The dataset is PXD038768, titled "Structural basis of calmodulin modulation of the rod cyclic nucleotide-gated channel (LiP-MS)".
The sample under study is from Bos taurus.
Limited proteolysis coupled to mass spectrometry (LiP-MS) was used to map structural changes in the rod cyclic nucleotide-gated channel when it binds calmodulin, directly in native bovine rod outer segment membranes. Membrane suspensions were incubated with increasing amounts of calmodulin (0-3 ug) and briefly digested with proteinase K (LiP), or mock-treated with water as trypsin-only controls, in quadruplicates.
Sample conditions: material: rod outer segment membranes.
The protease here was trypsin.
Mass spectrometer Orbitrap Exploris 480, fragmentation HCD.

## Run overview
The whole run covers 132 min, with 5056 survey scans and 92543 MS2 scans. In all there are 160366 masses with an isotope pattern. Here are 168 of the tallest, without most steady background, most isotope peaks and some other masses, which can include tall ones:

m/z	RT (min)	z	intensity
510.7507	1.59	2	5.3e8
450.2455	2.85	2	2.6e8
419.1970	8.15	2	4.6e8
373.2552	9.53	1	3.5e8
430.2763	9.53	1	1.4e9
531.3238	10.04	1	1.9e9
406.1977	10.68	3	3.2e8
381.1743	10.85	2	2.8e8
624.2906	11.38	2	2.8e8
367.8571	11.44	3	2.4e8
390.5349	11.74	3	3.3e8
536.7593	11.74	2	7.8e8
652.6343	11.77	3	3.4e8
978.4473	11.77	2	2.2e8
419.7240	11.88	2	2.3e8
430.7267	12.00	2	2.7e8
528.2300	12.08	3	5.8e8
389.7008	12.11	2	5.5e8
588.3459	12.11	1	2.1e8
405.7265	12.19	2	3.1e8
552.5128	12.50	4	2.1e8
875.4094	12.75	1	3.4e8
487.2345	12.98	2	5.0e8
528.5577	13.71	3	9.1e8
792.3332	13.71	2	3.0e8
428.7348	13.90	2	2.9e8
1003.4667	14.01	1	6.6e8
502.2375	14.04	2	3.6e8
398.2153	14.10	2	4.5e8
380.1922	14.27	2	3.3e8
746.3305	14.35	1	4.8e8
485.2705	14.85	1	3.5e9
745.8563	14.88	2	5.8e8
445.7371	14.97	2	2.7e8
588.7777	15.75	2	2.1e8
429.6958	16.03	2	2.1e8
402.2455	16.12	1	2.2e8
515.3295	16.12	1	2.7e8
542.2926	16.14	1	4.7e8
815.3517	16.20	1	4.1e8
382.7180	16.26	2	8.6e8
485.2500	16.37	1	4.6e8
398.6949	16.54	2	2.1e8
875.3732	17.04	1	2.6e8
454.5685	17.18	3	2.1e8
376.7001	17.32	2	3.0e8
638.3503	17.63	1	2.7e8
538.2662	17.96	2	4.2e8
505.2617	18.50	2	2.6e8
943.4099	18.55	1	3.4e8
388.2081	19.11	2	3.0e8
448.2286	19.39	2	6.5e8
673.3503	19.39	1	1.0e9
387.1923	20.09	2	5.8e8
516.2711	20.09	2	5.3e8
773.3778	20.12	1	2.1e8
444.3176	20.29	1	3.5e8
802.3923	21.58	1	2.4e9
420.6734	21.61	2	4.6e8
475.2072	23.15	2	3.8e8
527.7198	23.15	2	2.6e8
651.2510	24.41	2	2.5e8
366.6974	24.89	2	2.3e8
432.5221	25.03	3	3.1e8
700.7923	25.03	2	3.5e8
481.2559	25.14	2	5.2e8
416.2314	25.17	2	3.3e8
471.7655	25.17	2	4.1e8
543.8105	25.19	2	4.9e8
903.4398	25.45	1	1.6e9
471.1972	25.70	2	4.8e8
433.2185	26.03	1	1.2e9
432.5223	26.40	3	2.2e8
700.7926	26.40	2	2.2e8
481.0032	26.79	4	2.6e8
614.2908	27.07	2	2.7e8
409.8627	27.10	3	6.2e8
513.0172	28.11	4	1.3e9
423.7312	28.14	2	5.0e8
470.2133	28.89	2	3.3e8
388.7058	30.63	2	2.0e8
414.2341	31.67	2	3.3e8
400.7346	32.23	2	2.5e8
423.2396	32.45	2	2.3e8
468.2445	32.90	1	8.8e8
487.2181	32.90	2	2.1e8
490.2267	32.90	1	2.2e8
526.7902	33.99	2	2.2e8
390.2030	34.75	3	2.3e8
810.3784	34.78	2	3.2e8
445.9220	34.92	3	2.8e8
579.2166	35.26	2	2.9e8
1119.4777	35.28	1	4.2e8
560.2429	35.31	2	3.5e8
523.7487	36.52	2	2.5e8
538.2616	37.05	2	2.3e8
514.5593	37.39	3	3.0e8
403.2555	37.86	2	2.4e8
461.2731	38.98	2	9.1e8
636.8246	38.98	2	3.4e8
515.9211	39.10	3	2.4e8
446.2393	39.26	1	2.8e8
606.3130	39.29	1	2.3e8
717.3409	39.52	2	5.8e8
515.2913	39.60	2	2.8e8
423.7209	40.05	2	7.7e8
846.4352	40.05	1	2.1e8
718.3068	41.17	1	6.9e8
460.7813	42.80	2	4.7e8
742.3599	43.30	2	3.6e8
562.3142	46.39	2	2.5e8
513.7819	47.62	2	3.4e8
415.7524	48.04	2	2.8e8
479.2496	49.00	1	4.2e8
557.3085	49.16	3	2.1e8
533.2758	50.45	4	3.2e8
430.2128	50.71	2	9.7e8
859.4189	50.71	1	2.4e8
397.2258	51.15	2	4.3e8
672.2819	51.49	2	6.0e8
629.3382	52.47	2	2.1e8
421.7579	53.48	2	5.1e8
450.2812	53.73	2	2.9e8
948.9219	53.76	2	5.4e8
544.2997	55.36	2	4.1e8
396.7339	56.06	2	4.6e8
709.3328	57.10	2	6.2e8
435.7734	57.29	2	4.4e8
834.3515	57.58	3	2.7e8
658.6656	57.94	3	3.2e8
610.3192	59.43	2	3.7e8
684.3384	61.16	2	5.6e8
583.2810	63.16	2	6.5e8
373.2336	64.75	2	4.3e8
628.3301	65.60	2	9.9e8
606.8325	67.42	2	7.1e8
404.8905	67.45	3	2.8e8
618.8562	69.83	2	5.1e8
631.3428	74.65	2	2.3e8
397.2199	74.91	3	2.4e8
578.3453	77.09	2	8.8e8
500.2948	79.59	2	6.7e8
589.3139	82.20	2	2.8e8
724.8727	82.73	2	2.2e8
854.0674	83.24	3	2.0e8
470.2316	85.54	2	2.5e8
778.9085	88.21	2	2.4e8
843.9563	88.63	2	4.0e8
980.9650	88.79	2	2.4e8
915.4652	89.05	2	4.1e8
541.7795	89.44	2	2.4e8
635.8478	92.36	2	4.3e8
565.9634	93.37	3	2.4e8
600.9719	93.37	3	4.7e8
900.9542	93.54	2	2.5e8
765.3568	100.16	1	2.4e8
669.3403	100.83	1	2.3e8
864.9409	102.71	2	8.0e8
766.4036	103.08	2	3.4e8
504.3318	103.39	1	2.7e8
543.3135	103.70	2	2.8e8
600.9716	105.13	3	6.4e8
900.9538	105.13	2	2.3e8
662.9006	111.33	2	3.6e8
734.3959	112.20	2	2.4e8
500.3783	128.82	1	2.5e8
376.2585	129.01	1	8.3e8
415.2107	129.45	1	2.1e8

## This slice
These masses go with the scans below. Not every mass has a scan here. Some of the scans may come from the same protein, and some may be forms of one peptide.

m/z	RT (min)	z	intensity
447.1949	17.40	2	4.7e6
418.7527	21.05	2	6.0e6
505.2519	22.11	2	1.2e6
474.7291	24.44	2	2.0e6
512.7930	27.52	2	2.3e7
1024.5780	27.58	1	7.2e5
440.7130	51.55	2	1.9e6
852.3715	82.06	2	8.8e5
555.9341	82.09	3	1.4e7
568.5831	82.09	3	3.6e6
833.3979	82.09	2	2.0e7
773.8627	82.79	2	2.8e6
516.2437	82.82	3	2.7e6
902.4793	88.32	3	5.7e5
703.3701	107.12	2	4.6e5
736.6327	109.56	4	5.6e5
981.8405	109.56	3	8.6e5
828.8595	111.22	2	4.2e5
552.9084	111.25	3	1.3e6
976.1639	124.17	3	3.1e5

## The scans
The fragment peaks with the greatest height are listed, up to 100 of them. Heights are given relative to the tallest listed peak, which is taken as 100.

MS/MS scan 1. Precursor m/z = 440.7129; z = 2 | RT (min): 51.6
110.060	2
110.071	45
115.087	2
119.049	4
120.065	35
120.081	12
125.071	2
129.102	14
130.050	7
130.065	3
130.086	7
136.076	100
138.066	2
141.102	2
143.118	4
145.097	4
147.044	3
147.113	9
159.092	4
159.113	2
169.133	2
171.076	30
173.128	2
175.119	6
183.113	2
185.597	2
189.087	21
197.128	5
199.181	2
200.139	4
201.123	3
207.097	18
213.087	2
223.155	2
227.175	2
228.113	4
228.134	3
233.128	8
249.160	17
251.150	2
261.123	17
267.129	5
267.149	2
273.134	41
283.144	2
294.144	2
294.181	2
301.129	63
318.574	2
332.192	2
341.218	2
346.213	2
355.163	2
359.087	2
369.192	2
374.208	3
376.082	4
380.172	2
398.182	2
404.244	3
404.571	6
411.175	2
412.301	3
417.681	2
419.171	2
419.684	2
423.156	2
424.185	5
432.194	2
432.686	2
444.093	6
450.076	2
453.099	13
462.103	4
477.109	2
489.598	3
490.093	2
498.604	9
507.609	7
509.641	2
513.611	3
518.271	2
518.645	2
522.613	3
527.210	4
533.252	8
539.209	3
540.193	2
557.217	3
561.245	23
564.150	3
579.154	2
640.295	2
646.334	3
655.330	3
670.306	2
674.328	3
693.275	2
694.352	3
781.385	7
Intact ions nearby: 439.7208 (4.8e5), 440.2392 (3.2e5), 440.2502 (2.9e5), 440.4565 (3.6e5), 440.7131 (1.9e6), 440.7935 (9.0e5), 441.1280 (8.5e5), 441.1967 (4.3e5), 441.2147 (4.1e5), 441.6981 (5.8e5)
Top hit: HYPYIST
Chance of being right: 95%
From: Syntaxin-binding protein 1 (STXBP1, P61763)
Identified fragments:
mz,ion
110.071,Imm-H
120.065,y1
136.076,Imm-Y
173.128,IS-CO internal
183.113,IS-H2O internal
189.087,y2-H2O
201.123,IS internal
207.097,y2
233.128,YP-CO internal
261.123,YP internal
273.134,a2
301.129,b2
374.208,PYI internal
380.172,b3-H2O
398.182,b3
424.185,YPY internal
533.252,a4
561.245,b4
646.334,a5
674.328,b5

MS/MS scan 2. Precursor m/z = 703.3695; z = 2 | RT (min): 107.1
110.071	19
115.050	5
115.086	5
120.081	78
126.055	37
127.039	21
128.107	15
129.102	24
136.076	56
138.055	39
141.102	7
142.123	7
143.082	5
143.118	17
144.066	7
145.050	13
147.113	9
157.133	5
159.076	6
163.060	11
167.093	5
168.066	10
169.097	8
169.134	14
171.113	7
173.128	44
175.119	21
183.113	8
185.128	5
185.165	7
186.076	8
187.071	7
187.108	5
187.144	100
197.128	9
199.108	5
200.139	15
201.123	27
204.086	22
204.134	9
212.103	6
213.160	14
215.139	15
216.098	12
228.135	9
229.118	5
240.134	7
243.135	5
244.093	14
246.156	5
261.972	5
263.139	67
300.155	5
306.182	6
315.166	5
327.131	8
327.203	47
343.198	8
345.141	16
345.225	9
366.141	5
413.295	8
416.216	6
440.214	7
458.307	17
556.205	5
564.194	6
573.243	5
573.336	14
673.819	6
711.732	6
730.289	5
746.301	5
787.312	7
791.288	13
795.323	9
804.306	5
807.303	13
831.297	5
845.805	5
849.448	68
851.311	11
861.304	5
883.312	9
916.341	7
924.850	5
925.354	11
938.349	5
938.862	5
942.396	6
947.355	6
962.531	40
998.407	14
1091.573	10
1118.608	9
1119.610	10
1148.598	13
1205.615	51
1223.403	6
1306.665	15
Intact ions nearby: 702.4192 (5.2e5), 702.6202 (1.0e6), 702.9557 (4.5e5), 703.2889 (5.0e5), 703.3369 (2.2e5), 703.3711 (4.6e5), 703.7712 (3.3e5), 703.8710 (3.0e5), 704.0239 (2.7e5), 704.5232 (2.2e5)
Top hit: VTGGELFEDIVAR
Chance of being right: 99%
From: Calcium/calmodulin-dependent protein kinase type II subunit delta (CAMK2D, Q2HJF7) (or a close relative)
Identified fragments:
mz,ion
120.081,Imm-F
173.128,a2
175.119,y1
183.113,b2-H2O
201.123,b2
216.098,TGG internal
240.134,b3-H2O
244.093,GGE internal
246.156,y2
300.155,GEL internal
315.166,b4
345.141,TGGE internal
345.225,y3
458.307,y4
573.336,y5
849.448,y7
962.531,y8
1091.573,y9
1148.598,y10
1205.615,y11
1306.665,y12

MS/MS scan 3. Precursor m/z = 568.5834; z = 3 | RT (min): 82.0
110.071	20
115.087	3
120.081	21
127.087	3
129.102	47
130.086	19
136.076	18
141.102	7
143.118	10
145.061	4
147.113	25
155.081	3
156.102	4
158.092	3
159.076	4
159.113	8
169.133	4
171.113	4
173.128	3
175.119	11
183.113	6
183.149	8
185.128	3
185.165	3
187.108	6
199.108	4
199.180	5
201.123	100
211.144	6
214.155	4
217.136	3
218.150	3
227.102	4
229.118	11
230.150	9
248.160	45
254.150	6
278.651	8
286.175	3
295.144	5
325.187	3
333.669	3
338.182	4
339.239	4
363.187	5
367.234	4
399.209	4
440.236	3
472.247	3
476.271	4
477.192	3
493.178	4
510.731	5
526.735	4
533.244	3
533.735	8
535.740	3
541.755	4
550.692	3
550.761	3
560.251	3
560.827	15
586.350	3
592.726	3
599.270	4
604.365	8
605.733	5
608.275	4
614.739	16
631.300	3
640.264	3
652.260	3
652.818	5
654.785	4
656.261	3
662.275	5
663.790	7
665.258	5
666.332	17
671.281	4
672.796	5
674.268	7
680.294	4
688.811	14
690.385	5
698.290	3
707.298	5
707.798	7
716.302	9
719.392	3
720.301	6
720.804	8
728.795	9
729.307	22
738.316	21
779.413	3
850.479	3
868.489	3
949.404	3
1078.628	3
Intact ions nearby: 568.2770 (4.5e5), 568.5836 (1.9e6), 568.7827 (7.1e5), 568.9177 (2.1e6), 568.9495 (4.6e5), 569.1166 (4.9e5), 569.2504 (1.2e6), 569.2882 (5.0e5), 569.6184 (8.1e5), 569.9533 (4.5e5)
Top hit: DIMEDTIEDKLDTK with a calcium ion in place of two protons (+37.947 Da) (unlocalised)
Chance of being right: 90%
From: Syntaxin-binding protein 1 (STXBP1, P61763)
Identified fragments:
mz,ion
129.102,y1-H2O
130.086,y1-NH3
147.113,y1
201.123,a2
229.118,b2
230.150,y2-H2O
248.160,y2
363.187,y3
476.271,y4
541.755,y9-H2O²⁺
550.761,y9²⁺
586.350,y5-H2O
599.270,y10-H2O²⁺
604.365,y5
605.733,b10-H2O²⁺
608.275,y10²⁺
614.739,b10²⁺
662.275,b11-H2O²⁺
663.790,y11-H2O²⁺
671.281,b11²⁺
672.796,y11²⁺
719.392,y6
728.795,b12²⁺
729.307,y12-H2O²⁺
738.316,y12²⁺

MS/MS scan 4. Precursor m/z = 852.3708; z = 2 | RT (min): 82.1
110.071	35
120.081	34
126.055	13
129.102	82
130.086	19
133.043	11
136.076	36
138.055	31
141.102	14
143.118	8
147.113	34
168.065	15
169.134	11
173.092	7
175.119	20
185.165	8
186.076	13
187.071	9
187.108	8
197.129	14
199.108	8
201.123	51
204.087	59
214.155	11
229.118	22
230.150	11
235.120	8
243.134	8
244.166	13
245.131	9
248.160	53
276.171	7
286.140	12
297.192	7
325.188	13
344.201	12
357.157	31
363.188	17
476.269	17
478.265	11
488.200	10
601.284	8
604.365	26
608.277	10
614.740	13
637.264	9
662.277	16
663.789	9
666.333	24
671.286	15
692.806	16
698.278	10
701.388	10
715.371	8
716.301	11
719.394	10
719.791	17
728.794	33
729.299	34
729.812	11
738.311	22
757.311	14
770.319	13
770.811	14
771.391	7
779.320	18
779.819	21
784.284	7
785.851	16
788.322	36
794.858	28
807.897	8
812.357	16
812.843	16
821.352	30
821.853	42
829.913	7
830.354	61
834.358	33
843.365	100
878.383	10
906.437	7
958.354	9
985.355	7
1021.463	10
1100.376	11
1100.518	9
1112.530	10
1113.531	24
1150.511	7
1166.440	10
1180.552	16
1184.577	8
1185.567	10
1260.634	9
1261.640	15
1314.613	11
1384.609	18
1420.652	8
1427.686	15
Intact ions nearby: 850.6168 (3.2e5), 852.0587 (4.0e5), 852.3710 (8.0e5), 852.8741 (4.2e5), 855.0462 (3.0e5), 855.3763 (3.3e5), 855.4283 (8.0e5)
The same neutral mass as scan 3, at another charge and at about the same time. The peaks in common include that scan's y1, y2, y3, y4, y5, y6, y10²⁺ and y12²⁺.
Top hit: DIMEDTIEDKLDTK + a calcium ion in place of two protons (+37.947 Da) (site open)
Chance of being right: 90%
From: Syntaxin-binding protein 1 (STXBP1, P61763)
Identified fragments:
mz,ion
129.102,y1-H2O
130.086,y1-NH3
147.113,y1
201.123,a2
229.118,b2
230.150,y2-H2O
248.160,y2
363.188,y3
476.269,y4
604.365,y5
608.277,y10²⁺
614.740,b10²⁺
662.277,b11-H2O²⁺
663.789,y11-H2O²⁺
671.286,b11²⁺
701.388,y6-H2O
719.394,y6
719.791,b12-H2O²⁺
728.794,b12²⁺
729.299,b12²⁺ iso1
738.311,y12²⁺
770.319,b13-H2O²⁺
770.811,b13-NH3²⁺
779.320,b13²⁺
779.819,b13²⁺ iso1
785.851,y13-H2O²⁺
794.858,y13²⁺
843.365,prec-H2O²⁺
985.355,b8
1100.376,b9
1100.518,y9

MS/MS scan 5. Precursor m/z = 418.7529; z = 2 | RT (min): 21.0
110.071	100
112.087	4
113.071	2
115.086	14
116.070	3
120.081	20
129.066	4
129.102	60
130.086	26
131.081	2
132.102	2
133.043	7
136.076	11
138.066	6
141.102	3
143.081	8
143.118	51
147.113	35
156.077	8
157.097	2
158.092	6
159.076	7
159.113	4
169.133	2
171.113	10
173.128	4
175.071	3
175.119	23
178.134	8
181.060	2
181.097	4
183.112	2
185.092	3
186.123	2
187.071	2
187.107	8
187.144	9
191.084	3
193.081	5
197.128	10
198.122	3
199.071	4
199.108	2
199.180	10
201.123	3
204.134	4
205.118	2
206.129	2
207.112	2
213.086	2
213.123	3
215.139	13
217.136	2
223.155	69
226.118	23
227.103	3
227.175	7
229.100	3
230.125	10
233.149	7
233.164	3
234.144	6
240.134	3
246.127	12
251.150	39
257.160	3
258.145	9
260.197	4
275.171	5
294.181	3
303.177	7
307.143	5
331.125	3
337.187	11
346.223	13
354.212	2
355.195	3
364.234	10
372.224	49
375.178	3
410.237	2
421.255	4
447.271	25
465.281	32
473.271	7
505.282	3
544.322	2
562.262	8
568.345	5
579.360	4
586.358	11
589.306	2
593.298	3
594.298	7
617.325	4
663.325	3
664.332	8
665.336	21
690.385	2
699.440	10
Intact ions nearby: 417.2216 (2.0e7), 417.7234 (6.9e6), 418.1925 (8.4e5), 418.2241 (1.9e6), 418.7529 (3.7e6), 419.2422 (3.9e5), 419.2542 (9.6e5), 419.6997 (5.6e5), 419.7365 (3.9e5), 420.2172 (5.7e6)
Top hit: HILTPQK
Chance of being right: 99%
From: Syntaxin-binding protein 1 (STXBP1, P61763)
Identified fragments:
mz,ion
110.071,Imm-H
129.102,y1-H2O
130.086,y1-NH3
147.113,y1
171.113,TP-CO internal
181.097,TP-H2O internal
187.144,LT-CO internal
197.128,LT-H2O internal
198.122,PQ-CO internal
199.108,TP internal
199.180,IL-CO internal
215.139,LT internal
223.155,a2
226.118,PQ internal
227.175,IL internal
251.150,b2
257.160,y2-H2O
258.145,y2-NH3
275.171,y2
337.187,b6-NH3²⁺
346.223,b3-H2O
354.212,y3-H2O
355.195,y3-NH3
364.234,b3
372.224,y3
410.237,prec-NH3²⁺
447.271,b4-H2O
465.281,b4
473.271,y4
544.322,b5-H2O
568.345,y5-H2O
586.358,y5
699.440,y6

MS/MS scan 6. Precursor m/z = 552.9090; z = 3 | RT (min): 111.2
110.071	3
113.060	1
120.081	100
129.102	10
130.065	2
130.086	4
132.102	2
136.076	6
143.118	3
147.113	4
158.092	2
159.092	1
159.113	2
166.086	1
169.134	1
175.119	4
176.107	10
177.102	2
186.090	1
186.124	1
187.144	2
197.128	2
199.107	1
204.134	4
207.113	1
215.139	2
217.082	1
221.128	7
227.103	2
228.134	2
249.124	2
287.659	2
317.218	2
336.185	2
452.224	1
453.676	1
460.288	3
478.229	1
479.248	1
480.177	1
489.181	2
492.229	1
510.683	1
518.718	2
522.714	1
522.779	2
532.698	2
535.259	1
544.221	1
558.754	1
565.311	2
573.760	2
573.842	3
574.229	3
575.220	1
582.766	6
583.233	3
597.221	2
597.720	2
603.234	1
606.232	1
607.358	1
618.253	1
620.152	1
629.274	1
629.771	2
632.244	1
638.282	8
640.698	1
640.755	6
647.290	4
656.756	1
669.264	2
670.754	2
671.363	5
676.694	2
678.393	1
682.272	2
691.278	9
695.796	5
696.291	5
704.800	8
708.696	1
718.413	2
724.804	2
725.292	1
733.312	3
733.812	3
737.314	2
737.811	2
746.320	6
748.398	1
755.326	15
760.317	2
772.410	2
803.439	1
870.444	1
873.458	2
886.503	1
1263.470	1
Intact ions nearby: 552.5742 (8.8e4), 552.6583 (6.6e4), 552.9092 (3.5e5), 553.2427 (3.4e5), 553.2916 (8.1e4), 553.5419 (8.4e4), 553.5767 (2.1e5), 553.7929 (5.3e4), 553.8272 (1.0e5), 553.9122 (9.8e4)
Top hit: FTDEYQLFEELGK + a calcium ion in place of two protons (+37.947 Da) (site open)
Chance of being right: 90%
From: Calcium/calmodulin-dependent protein kinase type II subunit delta (CAMK2D, Q2HJF7)
Identified fragments:
mz,ion
120.081,Imm-F
129.102,y1-H2O
130.086,y1-NH3
136.076,Imm-Y
147.113,y1
159.113,y3²⁺
186.124,y2-H2O
204.134,y2
217.082,TD internal
221.128,a2
249.124,b2
317.218,y3
492.229,y8-H2O²⁺
573.760,y9-H2O²⁺
582.766,y9²⁺
638.282,y10-H2O²⁺
647.290,y10²⁺
695.796,y11-H2O²⁺
696.291,y11-NH3²⁺
704.800,y11²⁺
746.320,y12-H2O²⁺
755.326,y12²⁺
760.317,y6

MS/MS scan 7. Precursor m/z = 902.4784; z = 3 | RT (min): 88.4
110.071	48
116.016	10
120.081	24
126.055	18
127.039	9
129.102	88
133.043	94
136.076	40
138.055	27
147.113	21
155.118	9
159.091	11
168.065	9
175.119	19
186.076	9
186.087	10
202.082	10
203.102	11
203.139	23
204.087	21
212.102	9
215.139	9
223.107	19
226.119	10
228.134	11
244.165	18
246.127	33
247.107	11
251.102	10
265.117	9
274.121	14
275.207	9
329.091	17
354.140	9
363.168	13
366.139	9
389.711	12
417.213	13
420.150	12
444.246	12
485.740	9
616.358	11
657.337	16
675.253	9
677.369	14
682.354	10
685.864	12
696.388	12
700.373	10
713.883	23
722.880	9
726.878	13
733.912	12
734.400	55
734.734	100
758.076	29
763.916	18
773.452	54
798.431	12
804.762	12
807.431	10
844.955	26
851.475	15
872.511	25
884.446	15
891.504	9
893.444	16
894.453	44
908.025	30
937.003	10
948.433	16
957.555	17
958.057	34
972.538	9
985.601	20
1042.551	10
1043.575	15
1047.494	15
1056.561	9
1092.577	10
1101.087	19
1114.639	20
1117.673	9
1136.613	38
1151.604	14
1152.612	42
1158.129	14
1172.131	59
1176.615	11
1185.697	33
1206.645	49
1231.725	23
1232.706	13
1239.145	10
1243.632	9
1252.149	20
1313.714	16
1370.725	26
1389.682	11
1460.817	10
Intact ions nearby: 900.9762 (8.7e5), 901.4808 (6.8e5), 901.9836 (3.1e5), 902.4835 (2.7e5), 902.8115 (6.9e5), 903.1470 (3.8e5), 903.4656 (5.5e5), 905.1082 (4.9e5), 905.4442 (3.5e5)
Top hit: SNKPIHTIILNPHVHLVGDDAAC[+57.0215]IA
Chance of being right: 99%
From: Calcium/calmodulin-dependent protein kinase type II subunit delta (CAMK2D, Q2HJF7)
Identified fragments:
mz,ion
110.071,Imm-H
133.043,Imm-C(cam)
202.082,b2
203.139,y2
363.168,y3
389.711,b7²⁺
616.358,b11²⁺
677.369,b6
851.475,b15²⁺
891.504,b8
908.025,b16²⁺
957.555,b17²⁺
958.057,b17²⁺ iso1
1043.575,b19²⁺
1092.577,b20-NH3²⁺
1101.087,b20²⁺
1117.673,b10
1136.613,b21²⁺
1172.131,b22²⁺
1231.725,b11
1243.632,b23-NH3²⁺
1252.149,b23²⁺

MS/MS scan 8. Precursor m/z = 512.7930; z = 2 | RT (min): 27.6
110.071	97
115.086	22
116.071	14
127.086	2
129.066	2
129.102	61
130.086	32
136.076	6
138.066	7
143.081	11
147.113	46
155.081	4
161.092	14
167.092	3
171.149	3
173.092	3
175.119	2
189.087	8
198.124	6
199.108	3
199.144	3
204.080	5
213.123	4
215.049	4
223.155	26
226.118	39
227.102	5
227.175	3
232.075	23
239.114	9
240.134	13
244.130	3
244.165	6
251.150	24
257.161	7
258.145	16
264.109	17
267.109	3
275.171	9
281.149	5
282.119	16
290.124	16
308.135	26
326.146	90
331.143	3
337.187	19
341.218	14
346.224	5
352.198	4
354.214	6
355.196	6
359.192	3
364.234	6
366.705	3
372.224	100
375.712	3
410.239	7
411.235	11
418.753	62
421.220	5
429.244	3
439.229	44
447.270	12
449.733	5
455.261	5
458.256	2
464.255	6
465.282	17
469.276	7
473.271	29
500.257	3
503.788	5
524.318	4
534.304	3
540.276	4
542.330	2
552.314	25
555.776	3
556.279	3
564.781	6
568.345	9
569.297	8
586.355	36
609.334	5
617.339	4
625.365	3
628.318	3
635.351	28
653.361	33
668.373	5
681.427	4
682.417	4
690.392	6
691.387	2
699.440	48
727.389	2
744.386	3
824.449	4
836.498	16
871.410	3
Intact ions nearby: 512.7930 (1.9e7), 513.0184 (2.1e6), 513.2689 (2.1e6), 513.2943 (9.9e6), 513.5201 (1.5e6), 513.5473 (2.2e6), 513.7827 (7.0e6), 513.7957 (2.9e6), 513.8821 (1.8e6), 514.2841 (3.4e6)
Against scan 5, this peptide measures about 188.08 Da heavier. Shared peaks include scan 5's y1, y2, y3, y4, y5 and y6. Shifted by that mass: scan 5's b2 to 439.229 (b4 here), b3 to 552.314 (b5 here), b4 to 653.361 (b6 here).
Top hit: STHILTPQK
Chance of being right: 99%
From: Syntaxin-binding protein 1 (STXBP1, P61763)
Identified fragments:
mz,ion
110.071,Imm-H
129.102,y1-H2O
130.086,y1-NH3
147.113,y1
161.092,a2
189.087,b2
198.124,PQ-CO internal
199.108,TP internal
223.155,HI-CO internal
226.118,PQ internal
227.175,IL internal
239.114,TH internal
251.150,HI internal
257.161,y2-H2O
258.145,y2-NH3
275.171,y2
308.135,b3-H2O
326.146,b3
341.218,y6-H2O²⁺
352.198,THI internal
354.214,y3-H2O
355.196,y3-NH3
364.234,HIL internal
366.705,b7-H2O²⁺
372.224,y3
375.712,b7²⁺
410.239,y7-NH3²⁺
411.235,a4
418.753,y7²⁺
421.220,b4-H2O
439.229,b4
455.261,y4-H2O
465.282,THIL internal
469.276,y8²⁺
473.271,y4
503.788,prec-H2O²⁺
524.318,a5
534.304,b5-H2O
552.314,b5
568.345,y5-H2O
586.355,y5
625.365,a6
635.351,b6-H2O
653.361,b6
681.427,y6-H2O
682.417,y6-NH3
699.440,y6
836.498,y7

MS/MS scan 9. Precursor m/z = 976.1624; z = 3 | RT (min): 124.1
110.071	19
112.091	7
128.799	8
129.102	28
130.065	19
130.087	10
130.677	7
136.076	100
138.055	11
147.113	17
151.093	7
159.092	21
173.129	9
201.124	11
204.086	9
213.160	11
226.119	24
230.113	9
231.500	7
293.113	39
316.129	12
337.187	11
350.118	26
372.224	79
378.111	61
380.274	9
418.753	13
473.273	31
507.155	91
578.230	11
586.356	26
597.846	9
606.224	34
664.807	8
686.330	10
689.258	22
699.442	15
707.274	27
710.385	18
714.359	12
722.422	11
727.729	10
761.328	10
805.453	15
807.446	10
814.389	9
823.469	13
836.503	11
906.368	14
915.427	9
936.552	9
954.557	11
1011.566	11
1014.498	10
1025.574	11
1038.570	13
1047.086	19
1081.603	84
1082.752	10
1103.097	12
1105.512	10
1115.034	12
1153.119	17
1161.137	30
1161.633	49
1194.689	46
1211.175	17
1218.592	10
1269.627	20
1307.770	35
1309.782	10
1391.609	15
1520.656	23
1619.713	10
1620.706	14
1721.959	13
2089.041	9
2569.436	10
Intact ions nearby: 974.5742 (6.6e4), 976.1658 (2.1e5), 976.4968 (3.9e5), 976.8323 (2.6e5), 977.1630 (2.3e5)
Compared with scan 8, the neutral mass is about 1901.89 Da heavier. Shared peaks include that scan's y1, y3, y4, y5, y6, y7 and y7²⁺.
Top hit: C[+39.9949]AYEVTQANGKWEVLIGSTHILTPQK
Chance of being right: 70%
Alternative assignments: none of these (30%)
From: Syntaxin-binding protein 1 (STXBP1, P61763), if the peptide is right
Identified fragments:
mz,ion
110.071,Imm-H
129.102,y1-H2O
130.087,y1-NH3
136.076,Imm-Y
147.113,y1
159.092,Imm-W
173.129,VT-CO internal
201.124,VT internal
213.160,VL internal
226.119,PQ internal
230.113,TQ internal
293.113,YE internal
316.129,WE internal
350.118,a3
372.224,y3
378.111,b3
418.753,y7²⁺
473.273,y4
507.155,b4
578.230,a5
586.356,y5
597.846,y11²⁺
606.224,b5
689.258,b6-H2O
699.442,y6
707.274,b6
836.503,y7
906.368,b8
1081.603,y10
1105.512,b20-H2O²⁺
1161.137,y21²⁺
1161.633,y21²⁺ iso1
1194.689,y11
1269.627,b23-NH3²⁺
1307.770,y12
1391.609,b12
1520.656,b13
1619.713,b14
1620.706,b14 iso1
1721.959,y15

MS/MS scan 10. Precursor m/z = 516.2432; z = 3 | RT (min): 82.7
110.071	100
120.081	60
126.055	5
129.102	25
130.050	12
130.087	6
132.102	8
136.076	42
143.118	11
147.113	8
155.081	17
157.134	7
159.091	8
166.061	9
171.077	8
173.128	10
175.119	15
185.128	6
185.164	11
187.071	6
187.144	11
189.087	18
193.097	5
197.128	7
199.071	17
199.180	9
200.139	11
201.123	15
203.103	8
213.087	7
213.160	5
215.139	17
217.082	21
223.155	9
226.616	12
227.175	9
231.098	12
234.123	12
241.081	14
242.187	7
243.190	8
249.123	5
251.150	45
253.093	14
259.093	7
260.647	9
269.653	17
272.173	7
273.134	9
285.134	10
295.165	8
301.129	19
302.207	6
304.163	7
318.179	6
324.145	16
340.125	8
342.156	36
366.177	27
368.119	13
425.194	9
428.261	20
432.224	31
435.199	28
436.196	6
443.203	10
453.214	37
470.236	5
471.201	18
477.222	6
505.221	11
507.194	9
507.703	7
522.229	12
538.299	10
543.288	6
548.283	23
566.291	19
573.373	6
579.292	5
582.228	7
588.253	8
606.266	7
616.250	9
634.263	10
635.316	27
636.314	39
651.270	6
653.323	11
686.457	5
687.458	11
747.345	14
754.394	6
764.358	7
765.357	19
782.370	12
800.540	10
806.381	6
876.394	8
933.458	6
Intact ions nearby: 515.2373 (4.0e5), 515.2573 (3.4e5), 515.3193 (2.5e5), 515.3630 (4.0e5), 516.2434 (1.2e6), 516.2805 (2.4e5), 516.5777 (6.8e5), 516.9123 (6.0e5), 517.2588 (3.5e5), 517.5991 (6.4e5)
Top hit: LHDSISEEGFHYL
Chance of being right: 99%
From: Calcium/calmodulin-dependent protein kinase type II subunit delta (CAMK2D, Q2HJF7) (or a close relative)
Identified fragments:
mz,ion
110.071,Imm-H
120.081,Imm-F
132.102,y1
136.076,Imm-Y
173.128,SI-CO internal
187.071,EG internal
189.087,SE-CO internal
199.071,SE-H2O internal
201.123,SI internal
217.082,SE internal
223.155,a2
231.098,EE-CO internal
241.081,EE-H2O internal
251.150,b2
253.093,HD internal
259.093,EE internal
273.134,HY-CO internal
285.134,FH internal
295.165,y2
301.129,HY internal
340.125,HDS internal
342.156,GFH internal
366.177,b3
432.224,y3
435.199,b4-H2O
453.214,b4
471.201,EGFH internal
505.221,GFHY internal
538.299,a5
548.283,b5-H2O
566.291,b5
579.292,y4
635.316,b6-H2O
636.314,y5
653.323,b6
747.345,y6-H2O
764.358,b7-H2O
765.357,y6
782.370,b7
876.394,y7-H2O

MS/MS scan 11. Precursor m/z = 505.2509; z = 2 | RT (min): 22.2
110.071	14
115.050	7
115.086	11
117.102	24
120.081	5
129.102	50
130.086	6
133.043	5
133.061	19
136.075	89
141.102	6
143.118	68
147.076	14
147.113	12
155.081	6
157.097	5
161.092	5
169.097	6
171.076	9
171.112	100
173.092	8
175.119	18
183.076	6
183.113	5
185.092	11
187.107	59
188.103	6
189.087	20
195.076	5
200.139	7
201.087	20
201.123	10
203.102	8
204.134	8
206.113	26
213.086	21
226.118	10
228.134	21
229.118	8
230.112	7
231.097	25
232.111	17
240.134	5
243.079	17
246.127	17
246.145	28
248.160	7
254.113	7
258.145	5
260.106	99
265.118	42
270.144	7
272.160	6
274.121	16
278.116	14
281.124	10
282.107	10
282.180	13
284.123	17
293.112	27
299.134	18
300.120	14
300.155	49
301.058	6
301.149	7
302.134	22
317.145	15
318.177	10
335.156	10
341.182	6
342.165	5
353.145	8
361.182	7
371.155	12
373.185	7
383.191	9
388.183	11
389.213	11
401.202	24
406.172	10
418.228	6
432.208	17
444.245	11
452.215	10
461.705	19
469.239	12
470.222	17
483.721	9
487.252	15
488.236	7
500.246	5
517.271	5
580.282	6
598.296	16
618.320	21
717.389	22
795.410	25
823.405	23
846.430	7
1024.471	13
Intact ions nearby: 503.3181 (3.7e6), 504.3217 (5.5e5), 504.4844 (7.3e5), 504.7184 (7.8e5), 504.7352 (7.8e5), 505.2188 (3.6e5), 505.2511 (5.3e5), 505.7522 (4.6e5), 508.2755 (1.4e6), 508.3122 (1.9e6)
Top hit: YEVTQANGK
Chance of being right: 99%
From: Syntaxin-binding protein 1 (STXBP1, P61763)
Identified fragments:
mz,ion
129.102,y1-H2O
130.086,y1-NH3
136.075,Imm-Y
147.113,y1
187.107,y2-NH3
204.134,y2
265.118,a2
293.112,b2
301.149,y3-NH3
318.177,y3
389.213,y4
500.246,y5-NH3
517.271,y5
618.320,y6
717.389,y7
846.430,y8

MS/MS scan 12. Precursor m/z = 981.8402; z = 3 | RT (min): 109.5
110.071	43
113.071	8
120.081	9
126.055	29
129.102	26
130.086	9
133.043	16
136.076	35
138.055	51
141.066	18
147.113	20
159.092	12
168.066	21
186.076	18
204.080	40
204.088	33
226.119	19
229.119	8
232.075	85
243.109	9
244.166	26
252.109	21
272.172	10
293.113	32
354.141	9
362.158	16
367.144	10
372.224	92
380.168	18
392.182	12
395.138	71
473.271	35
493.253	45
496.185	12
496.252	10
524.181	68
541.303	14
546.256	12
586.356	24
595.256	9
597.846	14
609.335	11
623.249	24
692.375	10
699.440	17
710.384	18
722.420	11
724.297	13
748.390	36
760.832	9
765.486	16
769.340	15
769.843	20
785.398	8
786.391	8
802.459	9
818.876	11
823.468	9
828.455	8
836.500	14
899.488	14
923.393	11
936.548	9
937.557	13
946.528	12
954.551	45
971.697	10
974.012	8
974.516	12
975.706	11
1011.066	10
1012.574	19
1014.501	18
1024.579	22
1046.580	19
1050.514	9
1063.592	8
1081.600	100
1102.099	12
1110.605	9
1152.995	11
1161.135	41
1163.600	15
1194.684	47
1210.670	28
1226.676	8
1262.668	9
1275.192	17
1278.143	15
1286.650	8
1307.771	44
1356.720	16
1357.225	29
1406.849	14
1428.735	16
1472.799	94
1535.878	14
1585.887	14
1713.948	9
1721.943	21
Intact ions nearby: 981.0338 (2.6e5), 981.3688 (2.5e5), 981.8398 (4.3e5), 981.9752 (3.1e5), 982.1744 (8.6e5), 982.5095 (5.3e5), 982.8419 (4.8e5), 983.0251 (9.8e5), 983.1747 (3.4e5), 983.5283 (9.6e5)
Relative to scan 8, the neutral mass is about 1918.93 Da heavier. The peaks in common include that scan's y1, y3, y4, y5, y6 and y7.
Top hit: C[+57.0215]AYEVTQANGKWEVLIGSTHILTPQK
Chance of being right: 99%
From: Syntaxin-binding protein 1 (STXBP1, P61763)
Identified fragments:
mz,ion
110.071,Imm-H
129.102,y1-H2O
130.086,y1-NH3
133.043,a1
136.076,Imm-Y
147.113,y1
159.092,Imm-W
204.080,a2
226.119,PQ internal
229.119,EV internal
232.075,b2
243.109,ANG internal
293.113,YE internal
367.144,a3
372.224,y3
392.182,YEV internal
395.138,b3
473.271,y4
496.185,a4
524.181,b4
541.303,y10²⁺
586.356,y5
595.256,a5
597.846,y11²⁺
623.249,b5
699.440,y6
724.297,b6
760.832,b13-NH3²⁺
769.340,b13²⁺
769.843,b13²⁺ iso1
818.876,b14²⁺
836.500,y7
923.393,b8
1011.066,y18²⁺
1024.579,y9
1046.580,y19²⁺
1063.592,y10-H2O
1081.600,y10
1102.099,y20-NH3²⁺
1110.605,y20²⁺
1161.135,y21²⁺
1194.684,y11
1210.670,y22²⁺
1275.192,y23²⁺
1278.143,b23-NH3²⁺
1286.650,b23²⁺
1307.771,y12
1356.720,y24²⁺
1357.225,y24²⁺ iso1
1406.849,y13
1535.878,y14
1721.943,y15

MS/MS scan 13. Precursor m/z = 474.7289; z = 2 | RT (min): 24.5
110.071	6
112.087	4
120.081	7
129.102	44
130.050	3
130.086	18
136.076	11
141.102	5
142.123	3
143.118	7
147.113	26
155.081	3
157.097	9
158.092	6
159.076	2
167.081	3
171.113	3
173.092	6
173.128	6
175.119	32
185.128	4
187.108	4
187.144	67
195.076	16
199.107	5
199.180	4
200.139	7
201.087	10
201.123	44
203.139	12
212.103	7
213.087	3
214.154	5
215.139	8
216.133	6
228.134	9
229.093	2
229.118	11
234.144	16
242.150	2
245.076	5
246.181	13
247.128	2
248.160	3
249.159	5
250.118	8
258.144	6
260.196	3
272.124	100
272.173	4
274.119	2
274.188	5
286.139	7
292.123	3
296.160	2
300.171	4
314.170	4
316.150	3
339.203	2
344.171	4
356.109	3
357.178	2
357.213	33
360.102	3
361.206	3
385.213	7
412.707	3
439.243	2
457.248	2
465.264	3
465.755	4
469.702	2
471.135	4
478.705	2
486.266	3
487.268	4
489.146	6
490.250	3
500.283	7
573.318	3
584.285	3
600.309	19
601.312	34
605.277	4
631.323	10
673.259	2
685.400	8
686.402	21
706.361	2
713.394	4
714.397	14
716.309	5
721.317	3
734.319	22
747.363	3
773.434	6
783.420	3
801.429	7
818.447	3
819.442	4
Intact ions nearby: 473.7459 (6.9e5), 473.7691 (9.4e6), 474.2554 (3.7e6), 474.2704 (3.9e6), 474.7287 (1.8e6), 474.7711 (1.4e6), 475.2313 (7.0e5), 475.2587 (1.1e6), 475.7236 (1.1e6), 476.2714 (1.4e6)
Top hit: TIEDEDVK
Chance of being right: 95%
From: Calcium/calmodulin-dependent protein kinase type II subunit delta (CAMK2D, Q2HJF7)
Identified fragments:
mz,ion
129.102,y1-H2O
130.086,y1-NH3
147.113,y1
187.144,a2
215.139,b2
246.181,y2
361.206,y3
490.250,y4
605.277,y5
716.309,y6-H2O
734.319,y6

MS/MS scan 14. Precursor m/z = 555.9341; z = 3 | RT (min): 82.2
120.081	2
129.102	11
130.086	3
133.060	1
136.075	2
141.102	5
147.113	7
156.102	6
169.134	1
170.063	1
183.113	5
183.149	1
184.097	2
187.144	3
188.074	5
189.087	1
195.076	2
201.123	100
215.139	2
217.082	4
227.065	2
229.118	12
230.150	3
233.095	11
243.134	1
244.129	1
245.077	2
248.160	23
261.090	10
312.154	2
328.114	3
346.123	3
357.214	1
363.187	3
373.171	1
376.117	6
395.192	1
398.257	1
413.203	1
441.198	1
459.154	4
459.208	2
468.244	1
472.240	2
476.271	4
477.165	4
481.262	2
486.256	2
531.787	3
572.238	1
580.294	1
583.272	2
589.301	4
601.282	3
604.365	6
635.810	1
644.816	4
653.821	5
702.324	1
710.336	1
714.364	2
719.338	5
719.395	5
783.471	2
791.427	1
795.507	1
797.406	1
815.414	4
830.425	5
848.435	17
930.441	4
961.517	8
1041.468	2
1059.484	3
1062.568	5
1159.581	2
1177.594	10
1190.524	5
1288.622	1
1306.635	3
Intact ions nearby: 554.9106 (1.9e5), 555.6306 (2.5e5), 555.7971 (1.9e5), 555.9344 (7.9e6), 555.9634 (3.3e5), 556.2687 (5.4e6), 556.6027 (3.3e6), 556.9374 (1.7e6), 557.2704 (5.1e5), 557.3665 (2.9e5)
Compared with scan 4, this peptide measures about 37.95 Da lighter. The peaks in common include that scan's b2, y1, y2, y3, y4, y5 and y6. Moved by the same mass, divided by the ion's charge: scan 4's y9 to 1062.568, y10²⁺ to 589.301, y12²⁺ to 719.338.
Top hit: DIMEDTIEDKLDTK
Chance of being right: 99%
From: Syntaxin-binding protein 1 (STXBP1, P61763)
Identified fragments:
mz,ion
129.102,y1-H2O
130.086,y1-NH3
147.113,y1
187.144,TI-CO internal
189.087,DT-CO internal
201.123,a2
215.139,TI internal
217.082,DT internal
227.065,ED-H2O internal
229.118,b2
230.150,y2-H2O
233.095,ME-CO internal
243.134,IE internal
244.129,DK internal
245.077,ED internal
248.160,y2
261.090,ME internal
328.114,EDT-H2O internal
346.123,EDT internal
357.214,DKL internal
363.187,y3
373.171,EDK internal
376.117,MED internal
459.208,EDTI internal
472.240,DKLD internal
476.271,y4
477.165,MEDT internal
481.262,y8²⁺
486.256,IEDK internal
531.787,y9²⁺
580.294,y10-H2O²⁺
589.301,y10²⁺
604.365,y5
644.816,y11-H2O²⁺
653.821,y11²⁺
710.336,y12-H2O²⁺
719.338,y12²⁺
719.395,y6
830.425,y7-H2O
848.435,y7
961.517,y8
1062.568,y9
1159.581,y10-H2O
1177.594,y10
1190.524,b10
1288.622,y11-H2O
1306.635,y11

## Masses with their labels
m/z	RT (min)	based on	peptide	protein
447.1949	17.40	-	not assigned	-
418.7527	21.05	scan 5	HILTPQK	STXBP1
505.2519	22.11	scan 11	YEVTQANGK	STXBP1
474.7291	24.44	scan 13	TIEDEDVK	CAMK2D
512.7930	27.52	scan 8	STHILTPQK	STXBP1
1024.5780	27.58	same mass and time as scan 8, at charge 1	STHILTPQK	STXBP1
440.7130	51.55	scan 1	HYPYIST	STXBP1
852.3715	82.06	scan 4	DIMEDTIEDKLDTK + a calcium ion in place of two protons (+37.947 Da) (site open)	STXBP1
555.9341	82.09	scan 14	DIMEDTIEDKLDTK	STXBP1
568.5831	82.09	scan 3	DIMEDTIEDKLDTK, carrying a calcium ion in place of two protons (+37.947 Da) at an undetermined site	STXBP1
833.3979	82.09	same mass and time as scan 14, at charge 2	DIMEDTIEDKLDTK	STXBP1
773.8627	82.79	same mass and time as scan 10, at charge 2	LHDSISEEGFHYL	CAMK2D (or a close relative)
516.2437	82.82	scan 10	LHDSISEEGFHYL	CAMK2D (or a close relative)
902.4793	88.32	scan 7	SNKPIHTIILNPHVHLVGDDAAC[+57.0215]IA	CAMK2D
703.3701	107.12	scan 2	VTGGELFEDIVAR	CAMK2D (or a close relative)
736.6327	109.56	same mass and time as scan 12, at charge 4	C[+57.0215]AYEVTQANGKWEVLIGSTHILTPQK	STXBP1
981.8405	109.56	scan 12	C[+57.0215]AYEVTQANGKWEVLIGSTHILTPQK	STXBP1
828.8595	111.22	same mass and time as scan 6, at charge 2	FTDEYQLFEELGK + a calcium ion in place of two protons (+37.947 Da) (site open)	CAMK2D
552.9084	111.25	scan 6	FTDEYQLFEELGK + a calcium ion in place of two protons (+37.947 Da) (site open)	CAMK2D
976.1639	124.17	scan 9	C[+39.9949]AYEVTQANGKWEVLIGSTHILTPQK (uncertain)	STXBP1, if the peptide is right

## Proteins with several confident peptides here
- Scans 1, 3, 4, 5, 8, 11, 12 and 14: 6 peptides of Syntaxin-binding protein 1 (STXBP1, P61763). These scans cover residues 484-504 and 552-577 of its 594 residues. Scan 9 may belong here too.
- Scans 2, 6, 7, 10 and 13: 5 peptides of Calcium/calmodulin-dependent protein kinase type II subunit delta (CAMK2D, Q2HJF7). These scans cover residues 10-22, 76-88, 93-105, 347-354 and 416-440 of its 488 residues. 2 of the peptides could also come from a close relative.